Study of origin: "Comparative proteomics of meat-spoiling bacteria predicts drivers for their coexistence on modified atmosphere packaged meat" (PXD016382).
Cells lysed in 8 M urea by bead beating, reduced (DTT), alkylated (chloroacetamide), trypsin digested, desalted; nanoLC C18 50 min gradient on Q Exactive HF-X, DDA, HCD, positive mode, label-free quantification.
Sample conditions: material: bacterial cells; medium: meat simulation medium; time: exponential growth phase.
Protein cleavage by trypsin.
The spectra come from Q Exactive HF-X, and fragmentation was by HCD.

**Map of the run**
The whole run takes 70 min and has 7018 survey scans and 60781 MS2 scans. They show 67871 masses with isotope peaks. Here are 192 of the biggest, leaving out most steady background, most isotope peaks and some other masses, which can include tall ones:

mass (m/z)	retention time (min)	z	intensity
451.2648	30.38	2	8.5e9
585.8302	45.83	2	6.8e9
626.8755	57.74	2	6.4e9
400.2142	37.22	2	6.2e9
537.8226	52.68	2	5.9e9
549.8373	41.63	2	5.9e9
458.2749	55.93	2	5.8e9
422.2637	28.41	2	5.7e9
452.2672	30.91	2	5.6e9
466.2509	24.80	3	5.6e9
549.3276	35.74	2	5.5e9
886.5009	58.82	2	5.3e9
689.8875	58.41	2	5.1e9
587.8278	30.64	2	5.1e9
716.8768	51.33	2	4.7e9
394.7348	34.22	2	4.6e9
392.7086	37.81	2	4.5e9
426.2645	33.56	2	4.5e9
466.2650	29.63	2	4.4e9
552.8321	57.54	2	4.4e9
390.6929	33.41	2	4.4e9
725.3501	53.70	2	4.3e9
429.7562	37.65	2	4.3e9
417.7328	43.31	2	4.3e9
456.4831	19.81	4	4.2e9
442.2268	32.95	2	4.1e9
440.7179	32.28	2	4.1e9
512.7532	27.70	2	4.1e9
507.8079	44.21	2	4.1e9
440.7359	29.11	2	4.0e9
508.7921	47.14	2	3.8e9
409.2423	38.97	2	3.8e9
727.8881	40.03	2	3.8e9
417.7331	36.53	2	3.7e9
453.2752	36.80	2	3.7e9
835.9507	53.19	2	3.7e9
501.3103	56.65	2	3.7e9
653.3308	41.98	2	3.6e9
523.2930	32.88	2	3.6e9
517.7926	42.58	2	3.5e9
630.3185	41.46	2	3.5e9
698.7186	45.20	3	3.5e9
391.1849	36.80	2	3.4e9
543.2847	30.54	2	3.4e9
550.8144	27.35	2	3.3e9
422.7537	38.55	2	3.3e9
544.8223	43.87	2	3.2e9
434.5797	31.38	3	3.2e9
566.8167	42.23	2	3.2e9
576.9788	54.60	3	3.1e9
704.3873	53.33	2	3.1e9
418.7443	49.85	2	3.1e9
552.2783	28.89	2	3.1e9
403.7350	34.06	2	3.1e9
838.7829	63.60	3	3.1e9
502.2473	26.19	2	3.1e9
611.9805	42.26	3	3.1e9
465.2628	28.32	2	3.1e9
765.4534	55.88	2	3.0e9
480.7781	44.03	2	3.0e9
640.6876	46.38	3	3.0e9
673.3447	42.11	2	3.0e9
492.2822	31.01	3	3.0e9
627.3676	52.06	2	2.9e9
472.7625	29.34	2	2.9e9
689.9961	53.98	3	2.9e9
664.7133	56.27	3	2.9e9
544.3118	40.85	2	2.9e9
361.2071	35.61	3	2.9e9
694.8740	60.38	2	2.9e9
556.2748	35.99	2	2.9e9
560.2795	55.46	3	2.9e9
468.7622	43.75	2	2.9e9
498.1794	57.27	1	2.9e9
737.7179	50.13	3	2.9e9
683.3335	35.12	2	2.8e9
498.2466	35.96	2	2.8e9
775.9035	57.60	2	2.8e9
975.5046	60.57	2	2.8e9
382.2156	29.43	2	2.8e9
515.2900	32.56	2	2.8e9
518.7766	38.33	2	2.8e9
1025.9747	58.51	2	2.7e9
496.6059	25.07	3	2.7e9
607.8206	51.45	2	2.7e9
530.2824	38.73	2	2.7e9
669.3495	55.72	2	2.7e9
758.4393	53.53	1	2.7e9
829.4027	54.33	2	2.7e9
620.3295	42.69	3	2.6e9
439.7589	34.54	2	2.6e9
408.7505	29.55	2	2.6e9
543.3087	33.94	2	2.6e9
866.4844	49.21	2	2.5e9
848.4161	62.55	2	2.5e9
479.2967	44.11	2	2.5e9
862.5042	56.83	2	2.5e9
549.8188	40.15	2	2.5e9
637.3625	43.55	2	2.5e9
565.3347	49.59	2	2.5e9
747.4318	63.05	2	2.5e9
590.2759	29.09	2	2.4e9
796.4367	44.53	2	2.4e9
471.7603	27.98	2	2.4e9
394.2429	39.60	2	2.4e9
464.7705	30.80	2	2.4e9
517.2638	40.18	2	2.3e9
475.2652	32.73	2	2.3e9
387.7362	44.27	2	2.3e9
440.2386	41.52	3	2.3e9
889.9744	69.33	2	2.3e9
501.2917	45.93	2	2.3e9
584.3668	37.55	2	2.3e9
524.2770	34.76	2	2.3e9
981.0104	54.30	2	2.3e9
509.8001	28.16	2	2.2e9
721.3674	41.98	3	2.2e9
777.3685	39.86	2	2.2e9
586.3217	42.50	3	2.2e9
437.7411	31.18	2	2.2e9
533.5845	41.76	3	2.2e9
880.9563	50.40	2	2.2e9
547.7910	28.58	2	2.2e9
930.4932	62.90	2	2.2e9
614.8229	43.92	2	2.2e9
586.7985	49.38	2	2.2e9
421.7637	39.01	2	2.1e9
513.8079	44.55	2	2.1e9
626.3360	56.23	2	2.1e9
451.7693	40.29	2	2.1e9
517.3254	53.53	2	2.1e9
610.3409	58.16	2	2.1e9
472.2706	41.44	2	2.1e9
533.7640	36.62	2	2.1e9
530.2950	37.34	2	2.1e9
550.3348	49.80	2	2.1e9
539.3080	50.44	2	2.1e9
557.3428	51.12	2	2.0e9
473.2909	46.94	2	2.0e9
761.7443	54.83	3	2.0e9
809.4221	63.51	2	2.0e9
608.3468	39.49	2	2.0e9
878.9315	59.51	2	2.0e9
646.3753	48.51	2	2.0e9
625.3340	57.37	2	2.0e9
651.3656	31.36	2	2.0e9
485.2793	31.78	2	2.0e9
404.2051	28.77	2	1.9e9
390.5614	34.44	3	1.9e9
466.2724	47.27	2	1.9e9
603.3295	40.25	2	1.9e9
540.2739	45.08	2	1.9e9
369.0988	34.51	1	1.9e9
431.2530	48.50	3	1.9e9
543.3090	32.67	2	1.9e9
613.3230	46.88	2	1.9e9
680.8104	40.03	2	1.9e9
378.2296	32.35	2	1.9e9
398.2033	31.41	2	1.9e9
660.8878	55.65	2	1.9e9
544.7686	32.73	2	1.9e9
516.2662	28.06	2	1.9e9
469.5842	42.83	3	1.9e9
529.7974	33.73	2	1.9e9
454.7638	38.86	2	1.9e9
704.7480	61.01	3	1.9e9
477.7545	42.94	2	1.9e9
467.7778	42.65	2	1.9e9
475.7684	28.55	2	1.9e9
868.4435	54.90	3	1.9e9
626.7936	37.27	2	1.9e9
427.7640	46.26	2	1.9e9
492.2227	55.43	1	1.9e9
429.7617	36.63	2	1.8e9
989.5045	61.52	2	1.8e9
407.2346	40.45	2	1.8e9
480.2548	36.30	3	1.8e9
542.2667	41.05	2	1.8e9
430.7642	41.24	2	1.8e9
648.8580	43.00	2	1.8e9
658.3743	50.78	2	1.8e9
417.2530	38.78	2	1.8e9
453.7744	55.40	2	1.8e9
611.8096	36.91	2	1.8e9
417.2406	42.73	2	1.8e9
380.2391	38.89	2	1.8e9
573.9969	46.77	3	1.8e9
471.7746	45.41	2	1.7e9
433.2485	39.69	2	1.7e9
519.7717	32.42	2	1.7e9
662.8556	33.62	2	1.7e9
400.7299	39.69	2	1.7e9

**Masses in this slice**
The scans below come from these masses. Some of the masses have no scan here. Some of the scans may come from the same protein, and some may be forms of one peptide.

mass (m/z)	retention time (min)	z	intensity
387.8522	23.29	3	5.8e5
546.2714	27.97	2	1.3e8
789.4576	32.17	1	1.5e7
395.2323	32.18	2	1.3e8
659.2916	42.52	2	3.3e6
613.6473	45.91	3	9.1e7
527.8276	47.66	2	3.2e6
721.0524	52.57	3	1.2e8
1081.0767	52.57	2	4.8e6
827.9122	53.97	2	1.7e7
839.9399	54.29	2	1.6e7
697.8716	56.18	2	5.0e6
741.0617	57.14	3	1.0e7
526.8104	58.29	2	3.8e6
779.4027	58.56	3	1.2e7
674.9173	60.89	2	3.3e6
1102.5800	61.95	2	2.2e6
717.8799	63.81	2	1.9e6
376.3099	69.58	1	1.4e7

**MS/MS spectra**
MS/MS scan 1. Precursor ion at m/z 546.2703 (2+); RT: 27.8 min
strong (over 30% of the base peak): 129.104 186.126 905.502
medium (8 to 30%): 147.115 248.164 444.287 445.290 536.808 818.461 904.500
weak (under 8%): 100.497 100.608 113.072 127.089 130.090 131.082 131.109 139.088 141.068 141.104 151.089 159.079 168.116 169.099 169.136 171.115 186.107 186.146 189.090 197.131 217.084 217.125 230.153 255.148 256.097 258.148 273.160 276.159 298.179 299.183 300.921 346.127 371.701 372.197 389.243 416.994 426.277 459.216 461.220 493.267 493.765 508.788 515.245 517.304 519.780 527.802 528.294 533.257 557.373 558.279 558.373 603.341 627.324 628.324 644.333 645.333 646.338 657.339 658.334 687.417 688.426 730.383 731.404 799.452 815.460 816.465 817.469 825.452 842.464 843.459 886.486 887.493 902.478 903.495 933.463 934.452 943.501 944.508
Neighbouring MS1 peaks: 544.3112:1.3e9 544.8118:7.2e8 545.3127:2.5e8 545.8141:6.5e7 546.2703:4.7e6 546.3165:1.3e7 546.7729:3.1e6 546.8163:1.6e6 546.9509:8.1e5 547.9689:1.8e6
Leading candidate: GTDSQDVIEK (0.90)
Protein: Guanylate kinase (gmk, A0AB35FXS9)
Identified fragments: 129.104: y1-H2O+ | 130.090: y1-NH3+ | 131.082: a2+ | 141.068: b2-H2O+ | 147.115: y1+ | 159.079: b2+ | 256.097: b3-H2O+ | 258.148: y2-H2O+ | 276.159: y2+ | 389.243: y3+ | 603.341: y5+ | 731.404: y6+ | 933.463: y8+

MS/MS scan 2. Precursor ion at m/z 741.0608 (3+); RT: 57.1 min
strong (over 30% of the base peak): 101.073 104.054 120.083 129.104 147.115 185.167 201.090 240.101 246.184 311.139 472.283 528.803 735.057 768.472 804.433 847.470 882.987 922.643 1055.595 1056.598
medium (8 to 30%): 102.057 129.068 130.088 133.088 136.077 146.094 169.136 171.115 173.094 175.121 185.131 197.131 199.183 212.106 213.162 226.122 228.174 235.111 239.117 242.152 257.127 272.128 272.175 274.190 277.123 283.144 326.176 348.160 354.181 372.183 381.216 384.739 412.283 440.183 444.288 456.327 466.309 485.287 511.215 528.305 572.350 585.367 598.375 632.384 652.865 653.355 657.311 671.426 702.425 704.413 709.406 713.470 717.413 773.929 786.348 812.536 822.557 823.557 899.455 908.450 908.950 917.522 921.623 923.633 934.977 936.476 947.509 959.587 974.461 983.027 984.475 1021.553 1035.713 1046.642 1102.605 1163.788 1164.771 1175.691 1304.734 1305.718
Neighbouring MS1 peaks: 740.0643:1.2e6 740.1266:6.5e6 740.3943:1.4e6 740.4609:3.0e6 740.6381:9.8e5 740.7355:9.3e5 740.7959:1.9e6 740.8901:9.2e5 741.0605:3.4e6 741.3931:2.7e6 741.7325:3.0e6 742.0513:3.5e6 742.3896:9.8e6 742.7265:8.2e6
Leading candidate: QQAEAFELEESFVKIPEVK (0.99)
Protein: DUF1304 domain-containing protein (KII88_05300, A0AB35FZ35)
Identified fragments: 101.073: a1+ | 102.057: Imm-E | 120.083: Imm-F | 129.104: y1-H2O+ | 130.088: y1-NH3+ | 147.115: y1+ | 228.174: y2-H2O+ | 239.117: b2-H2O+ | 240.101: b2-NH3+ | 246.184: y2+ | 257.127: b2+ | 272.128: int. AEA | 311.139: b3-NH3+ | 326.176: int. PEV | 348.160: int. EAF | 372.183: int. ELE | 440.183: b4-NH3+ | 472.283: y4+ | 511.215: b5-NH3+ | 585.367: y5+ | 652.865: y11++ | 657.311: b6-H2O+ | 709.406: y12++ | 713.470: y6+ | 735.057: prec-H2O+++ | 773.929: y13++ | 786.348: b7-H2O+ | 812.536: y7+ | 847.470: y14++ | 882.987: y15++ | 947.509: y16++ | 983.027: y17++ | 1046.642: y9+ | 1175.691: y10+ | 1304.734: y11+
Looks chimeric with: VSGGLHGVGASVVNALSTNLDVR (3+), giving 175.121: y1+ | 274.190: y2+ | 804.433: y7+ | 917.522: y8+ | 1021.553: b12+ | 1102.605: y10+

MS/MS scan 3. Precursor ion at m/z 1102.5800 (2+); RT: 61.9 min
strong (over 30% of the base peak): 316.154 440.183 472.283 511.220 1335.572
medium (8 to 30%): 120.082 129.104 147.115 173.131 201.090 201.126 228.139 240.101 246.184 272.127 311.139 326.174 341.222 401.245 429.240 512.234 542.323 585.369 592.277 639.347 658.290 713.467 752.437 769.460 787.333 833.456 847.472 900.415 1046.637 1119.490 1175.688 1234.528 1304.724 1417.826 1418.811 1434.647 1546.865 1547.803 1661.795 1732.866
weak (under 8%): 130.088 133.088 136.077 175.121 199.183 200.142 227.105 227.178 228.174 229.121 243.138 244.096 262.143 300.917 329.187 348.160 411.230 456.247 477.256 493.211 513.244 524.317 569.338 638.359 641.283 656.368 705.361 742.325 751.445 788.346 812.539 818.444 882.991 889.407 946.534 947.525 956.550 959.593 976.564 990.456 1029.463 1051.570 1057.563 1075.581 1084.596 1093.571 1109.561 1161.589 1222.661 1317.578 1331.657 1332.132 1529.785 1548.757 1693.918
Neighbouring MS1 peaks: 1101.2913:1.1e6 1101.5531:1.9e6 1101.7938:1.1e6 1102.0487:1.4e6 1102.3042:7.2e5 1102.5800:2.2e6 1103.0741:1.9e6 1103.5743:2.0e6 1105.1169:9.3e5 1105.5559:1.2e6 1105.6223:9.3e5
Relative to scan 2, the neutral mass is about 17.02 Da lighter. Shared peaks include that scan's y5+, y6+, y7+, y9+, y10+, y11+, y14++ and y15++.
Leading candidate: [Gln->pyro-Glu]-QQAEAFELEESFVKIPEVK (0.99)
Protein: DUF1304 domain-containing protein (KII88_05300, A0AB35FZ35)
Identified fragments: 120.082: Imm-F | 129.104: y1-H2O+ | 130.088: y1-NH3+ | 147.115: y1+ | 201.090: int. AE | 201.126: int. EV-CO | 227.105: int. PE | 228.174: y2-H2O+ | 229.121: int. EV | 240.101: b2+ | 243.138: int. EL | 246.184: y2+ | 272.127: int. AEA | 311.139: b3+ | 326.174: int. PEV | 348.160: int. EAF | 440.183: b4+ | 472.283: y4+ | 493.211: b5-H2O+ | 511.220: b5+ | 585.369: y5+ | 658.290: b6+ | 713.467: y6+ | 787.333: b7+ | 812.539: y7+ | 847.472: y14++ | 882.991: y15++ | 900.415: b8+ | 959.593: y8+ | 1029.463: b9+ | 1046.637: y9+ | 1093.571: prec-H2O++ | 1175.688: y10+ | 1304.724: y11+ | 1417.826: y12+ | 1546.865: y13+ | 1693.918: y14+ | 1732.866: b15+

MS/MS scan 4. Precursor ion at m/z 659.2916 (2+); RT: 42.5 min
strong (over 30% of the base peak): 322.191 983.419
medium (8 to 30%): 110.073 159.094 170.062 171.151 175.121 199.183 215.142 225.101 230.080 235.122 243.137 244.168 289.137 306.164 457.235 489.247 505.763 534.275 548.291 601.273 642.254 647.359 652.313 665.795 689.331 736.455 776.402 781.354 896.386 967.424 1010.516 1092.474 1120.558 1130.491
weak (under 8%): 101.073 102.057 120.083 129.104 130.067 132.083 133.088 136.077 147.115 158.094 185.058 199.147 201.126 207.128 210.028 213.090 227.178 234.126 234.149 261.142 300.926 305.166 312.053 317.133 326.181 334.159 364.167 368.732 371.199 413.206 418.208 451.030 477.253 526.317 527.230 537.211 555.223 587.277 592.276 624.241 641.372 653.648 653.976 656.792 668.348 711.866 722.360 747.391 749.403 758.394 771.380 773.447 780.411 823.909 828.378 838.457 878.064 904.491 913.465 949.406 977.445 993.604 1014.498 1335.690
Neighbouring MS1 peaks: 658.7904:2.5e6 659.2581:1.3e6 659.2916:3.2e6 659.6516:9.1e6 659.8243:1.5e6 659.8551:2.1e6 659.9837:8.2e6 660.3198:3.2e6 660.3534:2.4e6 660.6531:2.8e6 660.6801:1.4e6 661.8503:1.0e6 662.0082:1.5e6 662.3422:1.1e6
Leading candidate: WFSDEYANER selected as M+1 (0.99)
Protein: Glycerophosphoryl diester phosphodiesterase (KIJ07_06415, A0ABS7V4Z2)
Identified fragments: 102.057: Imm-E | 120.083: Imm-F | 136.077: Imm-Y | 158.094: y1-NH3+ | 159.094: Imm-W | 175.121: y1+ | 306.164: a2+ | 334.159: b2+ | 418.208: y3+ | 489.247: y4+ | 652.313: y5+ | 781.354: y6+ | 896.386: y7+ | 983.419: y8+ | 1130.491: y9+

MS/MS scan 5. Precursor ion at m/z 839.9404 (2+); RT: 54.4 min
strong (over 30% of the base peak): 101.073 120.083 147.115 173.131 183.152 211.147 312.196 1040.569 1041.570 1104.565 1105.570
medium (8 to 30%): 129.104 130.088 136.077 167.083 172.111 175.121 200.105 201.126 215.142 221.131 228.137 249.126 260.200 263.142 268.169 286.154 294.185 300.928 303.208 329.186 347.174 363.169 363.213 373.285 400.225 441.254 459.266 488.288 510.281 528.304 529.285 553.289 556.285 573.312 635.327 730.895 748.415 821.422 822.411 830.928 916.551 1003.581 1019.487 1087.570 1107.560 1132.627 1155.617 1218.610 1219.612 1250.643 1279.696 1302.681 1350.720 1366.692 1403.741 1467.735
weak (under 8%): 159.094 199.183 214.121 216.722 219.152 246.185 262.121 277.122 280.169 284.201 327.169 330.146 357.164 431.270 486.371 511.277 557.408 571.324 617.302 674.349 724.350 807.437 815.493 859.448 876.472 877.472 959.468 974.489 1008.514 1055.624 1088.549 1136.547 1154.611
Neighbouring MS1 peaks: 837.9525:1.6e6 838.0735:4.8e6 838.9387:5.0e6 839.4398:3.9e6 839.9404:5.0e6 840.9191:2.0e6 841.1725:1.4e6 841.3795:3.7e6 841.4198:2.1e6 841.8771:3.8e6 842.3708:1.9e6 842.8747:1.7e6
Leading candidate: not identified

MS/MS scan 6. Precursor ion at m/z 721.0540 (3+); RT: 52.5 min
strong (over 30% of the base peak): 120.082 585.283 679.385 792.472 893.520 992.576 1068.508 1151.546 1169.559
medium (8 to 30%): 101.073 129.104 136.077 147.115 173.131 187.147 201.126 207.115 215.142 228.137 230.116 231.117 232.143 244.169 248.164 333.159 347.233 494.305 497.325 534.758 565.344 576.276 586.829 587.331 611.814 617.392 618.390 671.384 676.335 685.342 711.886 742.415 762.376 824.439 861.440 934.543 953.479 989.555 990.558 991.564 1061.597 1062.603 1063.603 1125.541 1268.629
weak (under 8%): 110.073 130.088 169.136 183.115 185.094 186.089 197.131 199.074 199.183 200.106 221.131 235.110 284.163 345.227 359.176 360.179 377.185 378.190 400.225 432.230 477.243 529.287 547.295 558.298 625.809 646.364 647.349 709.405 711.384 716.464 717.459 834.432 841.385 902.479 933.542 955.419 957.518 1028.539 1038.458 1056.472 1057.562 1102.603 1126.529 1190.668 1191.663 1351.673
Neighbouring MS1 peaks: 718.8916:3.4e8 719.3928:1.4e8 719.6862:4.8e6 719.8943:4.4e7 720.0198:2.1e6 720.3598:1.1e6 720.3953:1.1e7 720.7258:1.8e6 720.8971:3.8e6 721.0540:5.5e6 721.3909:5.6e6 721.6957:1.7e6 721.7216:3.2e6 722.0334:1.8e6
Leading candidate: INLRPDDEDTVTLNAFVTK (0.99)
Protein: Flavodoxin domain-containing protein (KII88_03655, A0AB35FYI0)
Identified fragments: 120.082: Imm-F | 129.104: y1-H2O+ | 130.088: y1-NH3+ | 147.115: y1+ | 173.131: int. TV-CO | 183.115: int. TV-H2O | 186.089: int. NA | 187.147: int. TL-CO | 197.131: int. TL-H2O | 201.126: int. TV | 215.142: int. TL | 228.137: b2+ | 248.164: y2+ | 333.159: int. NAF | 347.233: y3+ | 400.225: int. TLNA | 432.230: int. NAFV | 477.243: b8++ | 494.305: y4+ | 497.325: b4+ | 534.758: b9++ | 565.344: y5+ | 576.276: b10-H2O++ | 585.283: b10++ | 625.809: b11-H2O++ | 676.335: b12-H2O++ | 679.385: y6+ | 685.342: b12++ | 709.405: b6+ | 792.472: y7+ | 824.439: b7+ | 834.432: b15++ | 893.520: y8+ | 953.479: b8+ | 1068.508: b9+ | 1151.546: b10-H2O+ | 1169.559: b10+ | 1268.629: b11+ | 1351.673: b12-H2O+

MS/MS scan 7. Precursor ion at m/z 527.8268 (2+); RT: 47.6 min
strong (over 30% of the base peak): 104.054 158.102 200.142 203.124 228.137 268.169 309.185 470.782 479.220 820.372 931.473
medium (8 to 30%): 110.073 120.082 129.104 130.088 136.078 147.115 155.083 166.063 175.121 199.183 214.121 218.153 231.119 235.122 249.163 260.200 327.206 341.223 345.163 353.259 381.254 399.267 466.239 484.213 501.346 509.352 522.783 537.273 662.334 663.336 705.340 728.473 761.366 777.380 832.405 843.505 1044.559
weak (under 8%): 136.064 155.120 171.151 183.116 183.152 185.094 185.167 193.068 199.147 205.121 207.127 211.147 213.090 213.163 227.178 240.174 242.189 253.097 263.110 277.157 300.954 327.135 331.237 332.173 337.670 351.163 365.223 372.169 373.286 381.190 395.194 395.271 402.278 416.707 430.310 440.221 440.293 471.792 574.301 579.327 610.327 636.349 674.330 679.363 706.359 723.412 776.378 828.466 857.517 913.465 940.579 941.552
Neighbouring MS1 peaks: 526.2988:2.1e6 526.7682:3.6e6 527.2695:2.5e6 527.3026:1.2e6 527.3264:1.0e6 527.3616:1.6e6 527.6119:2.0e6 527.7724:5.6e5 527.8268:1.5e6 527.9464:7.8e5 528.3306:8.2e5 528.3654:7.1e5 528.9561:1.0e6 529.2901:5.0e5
Leading candidate: LPDNIVAIAK selected as M+1 (0.90)
Protein: Glycerophosphoryl diester phosphodiesterase (KIJ07_06415, A0ABS7V4Z2)
Identified fragments: 129.104: y1-H2O+ | 130.088: y1-NH3+ | 147.115: y1+ | 183.152: a2+ | 200.142: y2-H2O+ | 211.147: b2+ | 218.153: y2+ | 331.237: y3+ | 402.278: y4+ | 440.221: b4+ | 470.782: y9++ | 501.346: y5+ | 723.412: b7+ | 728.473: y7+ | 843.505: y8+

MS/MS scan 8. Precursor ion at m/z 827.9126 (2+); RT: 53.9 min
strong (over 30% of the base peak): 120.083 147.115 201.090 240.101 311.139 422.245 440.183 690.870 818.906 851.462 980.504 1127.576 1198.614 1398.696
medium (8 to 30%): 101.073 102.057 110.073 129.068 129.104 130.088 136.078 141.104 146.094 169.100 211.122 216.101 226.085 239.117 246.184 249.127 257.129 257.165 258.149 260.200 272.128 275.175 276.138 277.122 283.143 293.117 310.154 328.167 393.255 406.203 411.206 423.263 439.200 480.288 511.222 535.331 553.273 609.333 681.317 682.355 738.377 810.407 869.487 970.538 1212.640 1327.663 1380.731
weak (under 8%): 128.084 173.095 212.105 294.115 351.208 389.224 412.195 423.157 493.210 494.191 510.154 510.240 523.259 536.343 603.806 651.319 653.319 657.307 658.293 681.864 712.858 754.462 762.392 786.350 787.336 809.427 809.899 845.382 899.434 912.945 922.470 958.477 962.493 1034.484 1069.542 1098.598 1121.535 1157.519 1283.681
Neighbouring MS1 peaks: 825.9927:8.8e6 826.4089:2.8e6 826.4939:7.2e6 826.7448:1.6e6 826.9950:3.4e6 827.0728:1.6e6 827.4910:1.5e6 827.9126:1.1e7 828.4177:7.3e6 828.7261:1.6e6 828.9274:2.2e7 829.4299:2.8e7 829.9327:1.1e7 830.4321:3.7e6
Relative to scan 2, the neutral mass is about 566.35 Da lighter. Shared peaks include that scan's b2+, y1+ and y2+. Moved by the same mass: that scan's y9+ to 480.288 (y4+ here), y10+ to 609.333 (y5+ here), y11+ to 738.377 (y6+ here).
Leading candidate: QQAEAFELEESFVK (0.99)
Protein: DUF1304 domain-containing protein (KII88_05300, A0AB35FZ35)
Identified fragments: 101.073: a1+ | 102.057: Imm-E | 120.083: Imm-F | 129.104: y1-H2O+ | 130.088: y1-NH3+ | 147.115: y1+ | 173.095: int. AE-CO | 201.090: int. AE | 239.117: b2-H2O+ | 240.101: b2-NH3+ | 246.184: y2+ | 249.127: int. FE-CO | 257.129: b2+ | 272.128: int. AEA | 277.122: int. FE | 310.154: b3-H2O+ | 311.139: b3-NH3+ | 328.167: b3+ | 393.255: y3+ | 439.200: b4-H2O+ | 440.183: b4-NH3+ | 480.288: y4+ | 510.240: b5-H2O+ | 511.222: b5-NH3+ | 609.333: y5+ | 657.307: b6-H2O+ | 658.293: b6-NH3+ | 738.377: y6+ | 786.350: b7-H2O+ | 787.336: b7-NH3+ | 818.906: prec-H2O++ | 851.462: y7+ | 899.434: b8-H2O+ | 962.493: y8-H2O+ | 980.504: y8+ | 1127.576: y9+ | 1157.519: b10-H2O+ | 1198.614: y10+ | 1327.663: y11+ | 1398.696: y12+

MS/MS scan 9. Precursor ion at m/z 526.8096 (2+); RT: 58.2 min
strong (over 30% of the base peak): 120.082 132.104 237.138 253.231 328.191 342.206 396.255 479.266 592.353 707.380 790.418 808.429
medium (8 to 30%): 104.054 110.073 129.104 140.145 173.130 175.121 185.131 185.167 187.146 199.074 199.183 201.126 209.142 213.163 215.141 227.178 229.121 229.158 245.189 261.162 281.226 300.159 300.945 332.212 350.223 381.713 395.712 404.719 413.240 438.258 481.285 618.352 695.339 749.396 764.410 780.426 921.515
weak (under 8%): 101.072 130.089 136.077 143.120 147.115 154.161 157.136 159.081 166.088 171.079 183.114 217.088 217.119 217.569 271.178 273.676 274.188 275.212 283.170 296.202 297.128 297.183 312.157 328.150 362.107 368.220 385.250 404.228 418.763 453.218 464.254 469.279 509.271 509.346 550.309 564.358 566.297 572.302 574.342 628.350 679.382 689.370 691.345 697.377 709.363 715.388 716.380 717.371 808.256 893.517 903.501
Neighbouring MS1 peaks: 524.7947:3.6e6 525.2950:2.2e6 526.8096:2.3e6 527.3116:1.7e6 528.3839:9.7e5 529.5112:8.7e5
Leading candidate: HVLEIDTLI (0.99)
Protein: Phospholipid phosphatase (KII88_08610, A0AB35G0T9)
Identified fragments: 110.073: Imm-H | 132.104: y1+ | 185.167: int. VL-CO | 187.146: int. TL-CO | 201.126: int. ID-CO | 209.142: a2+ | 213.163: int. VL | 215.141: int. TL | 227.178: y2-H2O+ | 229.121: int. ID | 237.138: b2+ | 245.189: y2+ | 332.212: b3-H2O+ | 342.206: int. VLE | 350.223: b3+ | 395.712: b7-H2O++ | 404.719: b7++ | 479.266: b4+ | 564.358: a5+ | 592.353: b5+ | 679.382: a6+ | 689.370: b6-H2O+ | 707.380: b6+ | 790.418: b7-H2O+ | 808.429: b7+ | 893.517: a8+ | 903.501: b8-H2O+ | 921.515: b8+

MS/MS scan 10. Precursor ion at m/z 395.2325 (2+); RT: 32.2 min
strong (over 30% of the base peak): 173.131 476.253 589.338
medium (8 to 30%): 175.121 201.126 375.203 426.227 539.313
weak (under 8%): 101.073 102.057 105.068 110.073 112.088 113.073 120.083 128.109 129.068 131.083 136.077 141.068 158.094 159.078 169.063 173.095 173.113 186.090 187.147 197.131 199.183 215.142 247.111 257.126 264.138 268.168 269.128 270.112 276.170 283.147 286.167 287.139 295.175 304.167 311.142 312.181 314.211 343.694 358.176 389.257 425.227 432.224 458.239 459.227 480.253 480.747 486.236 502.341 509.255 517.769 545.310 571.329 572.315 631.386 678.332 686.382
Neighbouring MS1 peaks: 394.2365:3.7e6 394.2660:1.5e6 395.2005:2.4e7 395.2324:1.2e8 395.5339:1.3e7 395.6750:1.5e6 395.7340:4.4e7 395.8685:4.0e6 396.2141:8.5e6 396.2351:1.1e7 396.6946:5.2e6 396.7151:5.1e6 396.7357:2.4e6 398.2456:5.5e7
Leading candidate: SIITAER (0.99)
Protein: Guanylate kinase (gmk, A0AB35FXS9)
Identified fragments: 102.057: Imm-E | 112.088: Imm-R-NH3 | 158.094: y1-NH3+ | 173.095: int. TA | 173.131: a2+ | 175.121: y1+ | 187.147: int. IT-CO | 197.131: int. IT-H2O | 201.126: b2+ | 215.142: int. IT | 286.167: y5-H2O++ | 287.139: y2-NH3+ | 295.175: y5++ | 304.167: y2+ | 314.211: b3+ | 358.176: y3-NH3+ | 375.203: y3+ | 458.239: y4-H2O+ | 459.227: y4-NH3+ | 476.253: y4+ | 571.329: y5-H2O+ | 572.315: y5-NH3+ | 589.338: y5+

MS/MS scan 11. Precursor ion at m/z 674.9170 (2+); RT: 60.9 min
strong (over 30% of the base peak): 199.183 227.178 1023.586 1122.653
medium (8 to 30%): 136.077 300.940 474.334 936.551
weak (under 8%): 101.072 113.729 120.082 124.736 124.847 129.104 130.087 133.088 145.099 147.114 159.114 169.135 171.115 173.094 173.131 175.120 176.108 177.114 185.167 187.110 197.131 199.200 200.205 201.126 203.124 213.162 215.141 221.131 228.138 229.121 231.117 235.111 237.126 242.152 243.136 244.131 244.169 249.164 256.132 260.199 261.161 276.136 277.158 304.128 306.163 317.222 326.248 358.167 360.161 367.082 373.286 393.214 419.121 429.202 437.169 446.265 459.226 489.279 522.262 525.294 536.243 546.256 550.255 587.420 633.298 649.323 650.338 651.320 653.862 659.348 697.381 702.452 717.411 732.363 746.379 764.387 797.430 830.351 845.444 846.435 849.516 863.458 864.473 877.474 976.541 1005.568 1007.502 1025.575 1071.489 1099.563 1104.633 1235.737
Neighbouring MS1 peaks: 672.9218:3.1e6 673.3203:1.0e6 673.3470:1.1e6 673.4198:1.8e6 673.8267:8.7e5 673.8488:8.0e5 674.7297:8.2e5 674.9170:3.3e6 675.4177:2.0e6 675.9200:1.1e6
Leading candidate: IIVSSFDITLLK (0.99)
Protein: Glycerophosphoryl diester phosphodiesterase (KIJ07_06415, A0ABS7V4Z2)
Identified fragments: 120.082: Imm-F | 129.104: y1-H2O+ | 130.087: y1-NH3+ | 147.114: y1+ | 159.114: int. VS-CO | 185.167: int. IV-CO | 187.110: int. VS | 197.131: int. IT-H2O | 199.183: a2+ | 201.126: int. DI-CO | 213.162: int. IV | 215.141: int. IT | 227.178: b2+ | 229.121: int. DI | 235.111: int. SF | 260.199: y2+ | 326.248: b3+ | 373.286: y3+ | 437.169: int. SSFD | 474.334: y4+ | 587.420: y5+ | 702.452: y6+ | 849.516: y7+ | 936.551: y8+ | 976.541: b9+ | 1005.568: y9-H2O+ | 1023.586: y9+ | 1104.633: y10-H2O+ | 1122.653: y10+ | 1235.737: y11+

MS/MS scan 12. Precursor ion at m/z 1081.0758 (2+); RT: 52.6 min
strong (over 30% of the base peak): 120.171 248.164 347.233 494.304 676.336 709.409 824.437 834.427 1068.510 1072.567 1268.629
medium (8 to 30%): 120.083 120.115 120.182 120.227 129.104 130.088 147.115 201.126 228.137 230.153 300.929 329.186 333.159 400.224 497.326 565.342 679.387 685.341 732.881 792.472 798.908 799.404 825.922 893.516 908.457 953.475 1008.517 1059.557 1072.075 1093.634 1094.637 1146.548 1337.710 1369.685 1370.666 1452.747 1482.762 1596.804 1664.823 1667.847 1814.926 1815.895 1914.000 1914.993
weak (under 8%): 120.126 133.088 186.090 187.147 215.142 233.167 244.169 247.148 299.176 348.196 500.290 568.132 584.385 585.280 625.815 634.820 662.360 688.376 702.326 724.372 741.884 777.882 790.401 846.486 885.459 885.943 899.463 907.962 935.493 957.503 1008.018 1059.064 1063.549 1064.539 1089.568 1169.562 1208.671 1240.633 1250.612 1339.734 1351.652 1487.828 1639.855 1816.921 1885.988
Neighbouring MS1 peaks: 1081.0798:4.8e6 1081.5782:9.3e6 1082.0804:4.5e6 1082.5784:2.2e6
Same neutral mass as scan 6, in a different charge state and at about the same time. Shared peaks include that scan's y1+, y2+, y3+, y4+, y5+, y6+, y7+ and y8+.
Leading candidate: INLRPDDEDTVTLNAFVTK (0.99)
Protein: Flavodoxin domain-containing protein (KII88_03655, A0AB35FYI0)
Identified fragments: 120.083: Imm-F | 129.104: y1-H2O+ | 130.088: y1-NH3+ | 147.115: y1+ | 186.090: int. NA | 187.147: int. TL-CO | 201.126: int. TV | 215.142: int. TL | 228.137: b2+ | 230.153: y2-H2O+ | 247.148: int. FV | 248.164: y2+ | 299.176: int. LNA | 329.186: int. TLN | 333.159: int. NAF | 347.233: y3+ | 348.196: int. FVT | 400.224: int. TLNA | 494.304: y4+ | 497.326: b4+ | 565.342: y5+ | 585.280: b10++ | 625.815: b11-H2O++ | 634.820: b11++ | 662.360: y6-NH3+ | 676.336: b12-H2O++ | 679.387: y6+ | 685.341: b12++ | 709.409: b6+ | 732.881: b13-H2O++ | 741.884: b13++ | 790.401: b14-NH3++ | 792.472: y7+ | 798.908: b14++ | 799.404: b14++ M+1 | 824.437: b7+ | 834.427: b15++ | 893.516: y8+ | 907.962: b16++ | 953.475: b8+ | 957.503: b17++ | 1008.018: b18++ | 1008.517: b18++ M+1 | 1068.510: b9+ | 1072.075: prec-H2O++ | 1072.567: prec-NH3++ | 1093.634: y10+ | 1169.562: b10+ | 1208.671: y11+ | 1240.633: a11+ | 1250.612: b11-H2O+ | 1268.629: b11+ | 1337.710: y12+ | 1369.685: b12+ | 1452.747: y13+ | 1482.762: b13+ | 1596.804: b14+ | 1639.855: a15+ | 1664.823: y15+ | 1667.847: b15+ | 1814.926: b16+ | 1885.988: a17+ | 1914.000: b17+ | 1914.993: b17+ M+1

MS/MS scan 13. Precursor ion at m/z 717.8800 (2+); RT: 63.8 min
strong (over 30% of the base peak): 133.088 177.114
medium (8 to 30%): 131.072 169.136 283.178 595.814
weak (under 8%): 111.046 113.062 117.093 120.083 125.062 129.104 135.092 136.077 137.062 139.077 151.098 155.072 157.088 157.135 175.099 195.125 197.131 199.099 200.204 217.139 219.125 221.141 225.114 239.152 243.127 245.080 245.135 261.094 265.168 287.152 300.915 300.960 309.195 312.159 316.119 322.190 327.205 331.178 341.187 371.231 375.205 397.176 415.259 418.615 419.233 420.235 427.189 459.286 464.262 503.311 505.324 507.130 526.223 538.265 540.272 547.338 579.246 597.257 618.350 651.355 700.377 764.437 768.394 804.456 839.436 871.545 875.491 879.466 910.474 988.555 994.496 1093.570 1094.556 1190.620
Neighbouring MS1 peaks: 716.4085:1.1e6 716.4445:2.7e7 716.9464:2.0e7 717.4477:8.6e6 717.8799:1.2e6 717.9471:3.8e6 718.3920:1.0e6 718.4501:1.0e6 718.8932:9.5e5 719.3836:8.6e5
Leading candidate: LMPVDDLLSEFR (0.90)
Protein: SAM-dependent methyltransferase (KII88_01265, A0AB35FX78)
Identified fragments: 120.083: Imm-F | 217.139: a2+ | 245.135: b2+ | 322.190: y2+ | 538.265: y4+ | 595.814: y10++ | 651.355: y5+ | 764.437: y6+ | 879.466: y7+ | 994.496: y8+ | 1093.570: y9+ | 1190.620: y10+

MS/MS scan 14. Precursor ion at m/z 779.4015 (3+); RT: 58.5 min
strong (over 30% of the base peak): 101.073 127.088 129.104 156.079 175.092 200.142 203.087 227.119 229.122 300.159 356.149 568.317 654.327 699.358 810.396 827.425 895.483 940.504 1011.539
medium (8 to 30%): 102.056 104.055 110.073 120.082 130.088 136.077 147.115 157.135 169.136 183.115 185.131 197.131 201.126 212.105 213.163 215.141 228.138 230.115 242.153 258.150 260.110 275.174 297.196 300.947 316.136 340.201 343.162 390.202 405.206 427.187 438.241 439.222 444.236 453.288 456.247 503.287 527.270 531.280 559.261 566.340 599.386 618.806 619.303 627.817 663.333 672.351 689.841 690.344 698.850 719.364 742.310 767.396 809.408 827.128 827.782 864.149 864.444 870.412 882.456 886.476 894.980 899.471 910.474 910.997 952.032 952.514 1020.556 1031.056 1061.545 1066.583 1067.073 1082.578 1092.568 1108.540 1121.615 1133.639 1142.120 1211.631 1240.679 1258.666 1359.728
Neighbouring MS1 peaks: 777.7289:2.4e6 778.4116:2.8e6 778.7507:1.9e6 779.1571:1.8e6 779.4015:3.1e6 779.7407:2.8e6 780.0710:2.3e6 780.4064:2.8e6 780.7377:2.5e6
Leading candidate: no reliable match

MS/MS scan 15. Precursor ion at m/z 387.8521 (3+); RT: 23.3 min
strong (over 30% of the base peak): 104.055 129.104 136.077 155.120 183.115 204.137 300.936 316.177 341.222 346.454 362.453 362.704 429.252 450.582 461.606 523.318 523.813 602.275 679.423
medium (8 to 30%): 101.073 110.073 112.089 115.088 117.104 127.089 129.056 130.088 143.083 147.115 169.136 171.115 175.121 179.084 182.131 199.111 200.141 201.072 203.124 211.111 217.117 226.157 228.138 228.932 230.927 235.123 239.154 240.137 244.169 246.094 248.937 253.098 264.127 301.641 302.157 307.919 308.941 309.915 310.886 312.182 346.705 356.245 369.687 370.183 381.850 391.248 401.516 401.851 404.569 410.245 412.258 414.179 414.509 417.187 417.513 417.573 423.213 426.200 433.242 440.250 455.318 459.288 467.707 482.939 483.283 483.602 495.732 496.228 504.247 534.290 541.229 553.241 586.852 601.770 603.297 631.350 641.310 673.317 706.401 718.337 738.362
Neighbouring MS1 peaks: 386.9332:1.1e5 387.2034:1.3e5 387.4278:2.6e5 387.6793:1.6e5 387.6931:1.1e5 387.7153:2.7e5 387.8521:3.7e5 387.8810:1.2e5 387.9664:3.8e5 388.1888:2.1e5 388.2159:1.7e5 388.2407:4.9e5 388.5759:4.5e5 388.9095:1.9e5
Leading candidate: QVTDDYQHR (0.90)
Protein: GNAT family N-acetyltransferase (KII88_06105, A0AB35FZD3)
Identified fragments: 101.073: a1+ | 110.073: Imm-H | 112.089: Imm-R-NH3 | 136.077: Imm-Y | 175.121: y1+ | 200.141: a2+ | 211.111: b2-NH3+ | 228.138: b2+ | 302.157: y4++ | 312.182: y2+ | 381.850: prec-H2O+++ | 417.187: y6++ | 423.213: y3-NH3+ | 426.200: b4-H2O+ | 467.707: y7++ | 541.229: b5-H2O+ | 718.337: y5+

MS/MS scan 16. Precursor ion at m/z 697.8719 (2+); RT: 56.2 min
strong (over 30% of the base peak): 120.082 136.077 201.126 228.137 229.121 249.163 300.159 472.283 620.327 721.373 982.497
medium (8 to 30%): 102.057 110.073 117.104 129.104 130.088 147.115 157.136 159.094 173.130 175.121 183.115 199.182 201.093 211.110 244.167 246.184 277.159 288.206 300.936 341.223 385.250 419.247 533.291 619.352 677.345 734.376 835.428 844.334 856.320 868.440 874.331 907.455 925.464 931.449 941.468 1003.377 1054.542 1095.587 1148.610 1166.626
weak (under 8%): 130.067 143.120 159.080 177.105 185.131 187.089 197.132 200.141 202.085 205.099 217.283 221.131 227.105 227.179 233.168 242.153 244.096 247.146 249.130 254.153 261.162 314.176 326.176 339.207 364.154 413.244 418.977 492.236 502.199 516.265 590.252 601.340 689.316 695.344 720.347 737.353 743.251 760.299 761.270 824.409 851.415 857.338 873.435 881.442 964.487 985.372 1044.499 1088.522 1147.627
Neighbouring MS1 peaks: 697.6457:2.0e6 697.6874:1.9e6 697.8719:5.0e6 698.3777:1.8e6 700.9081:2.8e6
Leading candidate: VEAIFTDFPEVK (0.99)
Protein: Glycerophosphoryl diester phosphodiesterase (KIJ07_06415, A0ABS7V4Z2)
Identified fragments: 102.057: Imm-E | 120.082: Imm-F | 129.104: y1-H2O+ | 130.088: y1-NH3+ | 147.115: y1+ | 157.136: int. AI-CO | 185.131: int. AI | 201.126: a2+ | 211.110: b2-H2O+ | 227.105: int. PE | 229.121: b2+ | 233.168: int. IF-CO | 246.184: y2+ | 261.162: int. IF | 300.159: b3+ | 314.176: int. EAI | 326.176: int. PEV | 364.154: int. FTD | 385.250: a4+ | 413.244: b4+ | 472.283: y4+ | 601.340: y5-H2O+ | 619.352: y5+ | 734.376: y6+ | 835.428: y7+ | 964.487: y8-H2O+ | 982.497: y8+ | 1095.587: y9+ | 1148.610: y10-H2O+ | 1166.626: y10+

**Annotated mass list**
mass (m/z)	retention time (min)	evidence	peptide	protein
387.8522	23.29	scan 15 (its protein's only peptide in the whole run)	QVTDDYQHR	GNAT family N-acetyltransferase (A0AB35FZD3) (rests on one peptide)
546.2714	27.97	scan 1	GTDSQDVIEK	gmk
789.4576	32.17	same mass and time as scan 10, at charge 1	SIITAER	gmk
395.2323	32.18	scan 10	SIITAER	gmk
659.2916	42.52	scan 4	WFSDEYANER selected as M+1	Glycerophosphoryl diester phosphodiesterase (A0ABS7V4Z2)
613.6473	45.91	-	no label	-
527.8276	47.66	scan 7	LPDNIVAIAK selected as M+1	Glycerophosphoryl diester phosphodiesterase (A0ABS7V4Z2)
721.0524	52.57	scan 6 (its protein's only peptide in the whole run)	INLRPDDEDTVTLNAFVTK	Flavodoxin domain-containing protein (A0AB35FYI0) (rests on one peptide)
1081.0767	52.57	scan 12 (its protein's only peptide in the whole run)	INLRPDDEDTVTLNAFVTK	Flavodoxin domain-containing protein (A0AB35FYI0) (rests on one peptide)
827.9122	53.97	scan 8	QQAEAFELEESFVK	DUF1304 domain-containing protein (A0AB35FZ35)
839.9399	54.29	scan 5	no label	-
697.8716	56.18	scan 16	VEAIFTDFPEVK	Glycerophosphoryl diester phosphodiesterase (A0ABS7V4Z2)
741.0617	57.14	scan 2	QQAEAFELEESFVKIPEVK	DUF1304 domain-containing protein (A0AB35FZ35)
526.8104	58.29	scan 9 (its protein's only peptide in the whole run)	HVLEIDTLI	Phospholipid phosphatase (A0AB35G0T9) (rests on one peptide)
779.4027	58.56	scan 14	no label	-
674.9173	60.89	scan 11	IIVSSFDITLLK	Glycerophosphoryl diester phosphodiesterase (A0ABS7V4Z2)
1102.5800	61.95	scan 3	[Gln->pyro-Glu]-QQAEAFELEESFVKIPEVK	DUF1304 domain-containing protein (A0AB35FZ35)
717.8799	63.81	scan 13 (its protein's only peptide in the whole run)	LMPVDDLLSEFR	SAM-dependent methyltransferase (A0AB35FX78) (rests on one peptide)
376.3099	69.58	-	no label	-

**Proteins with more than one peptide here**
- Scans 1 and 10: 2 peptides of Guanylate kinase (gmk, A0AB35FXS9). These scans cover residues 139-148 and 181-187 of its 198 residues.
- Scans 2, 3 and 8: 2 peptides of DUF1304 domain-containing protein (KII88_05300, A0AB35FZ35). These scans cover residues 28-46 of its 119 residues.
- Scans 4, 7, 11 and 16: 4 peptides of Glycerophosphoryl diester phosphodiesterase (KIJ07_06415, A0ABS7V4Z2). These scans cover residues 78-87, 138-149, 168-177 and 225-236 of its 238 residues.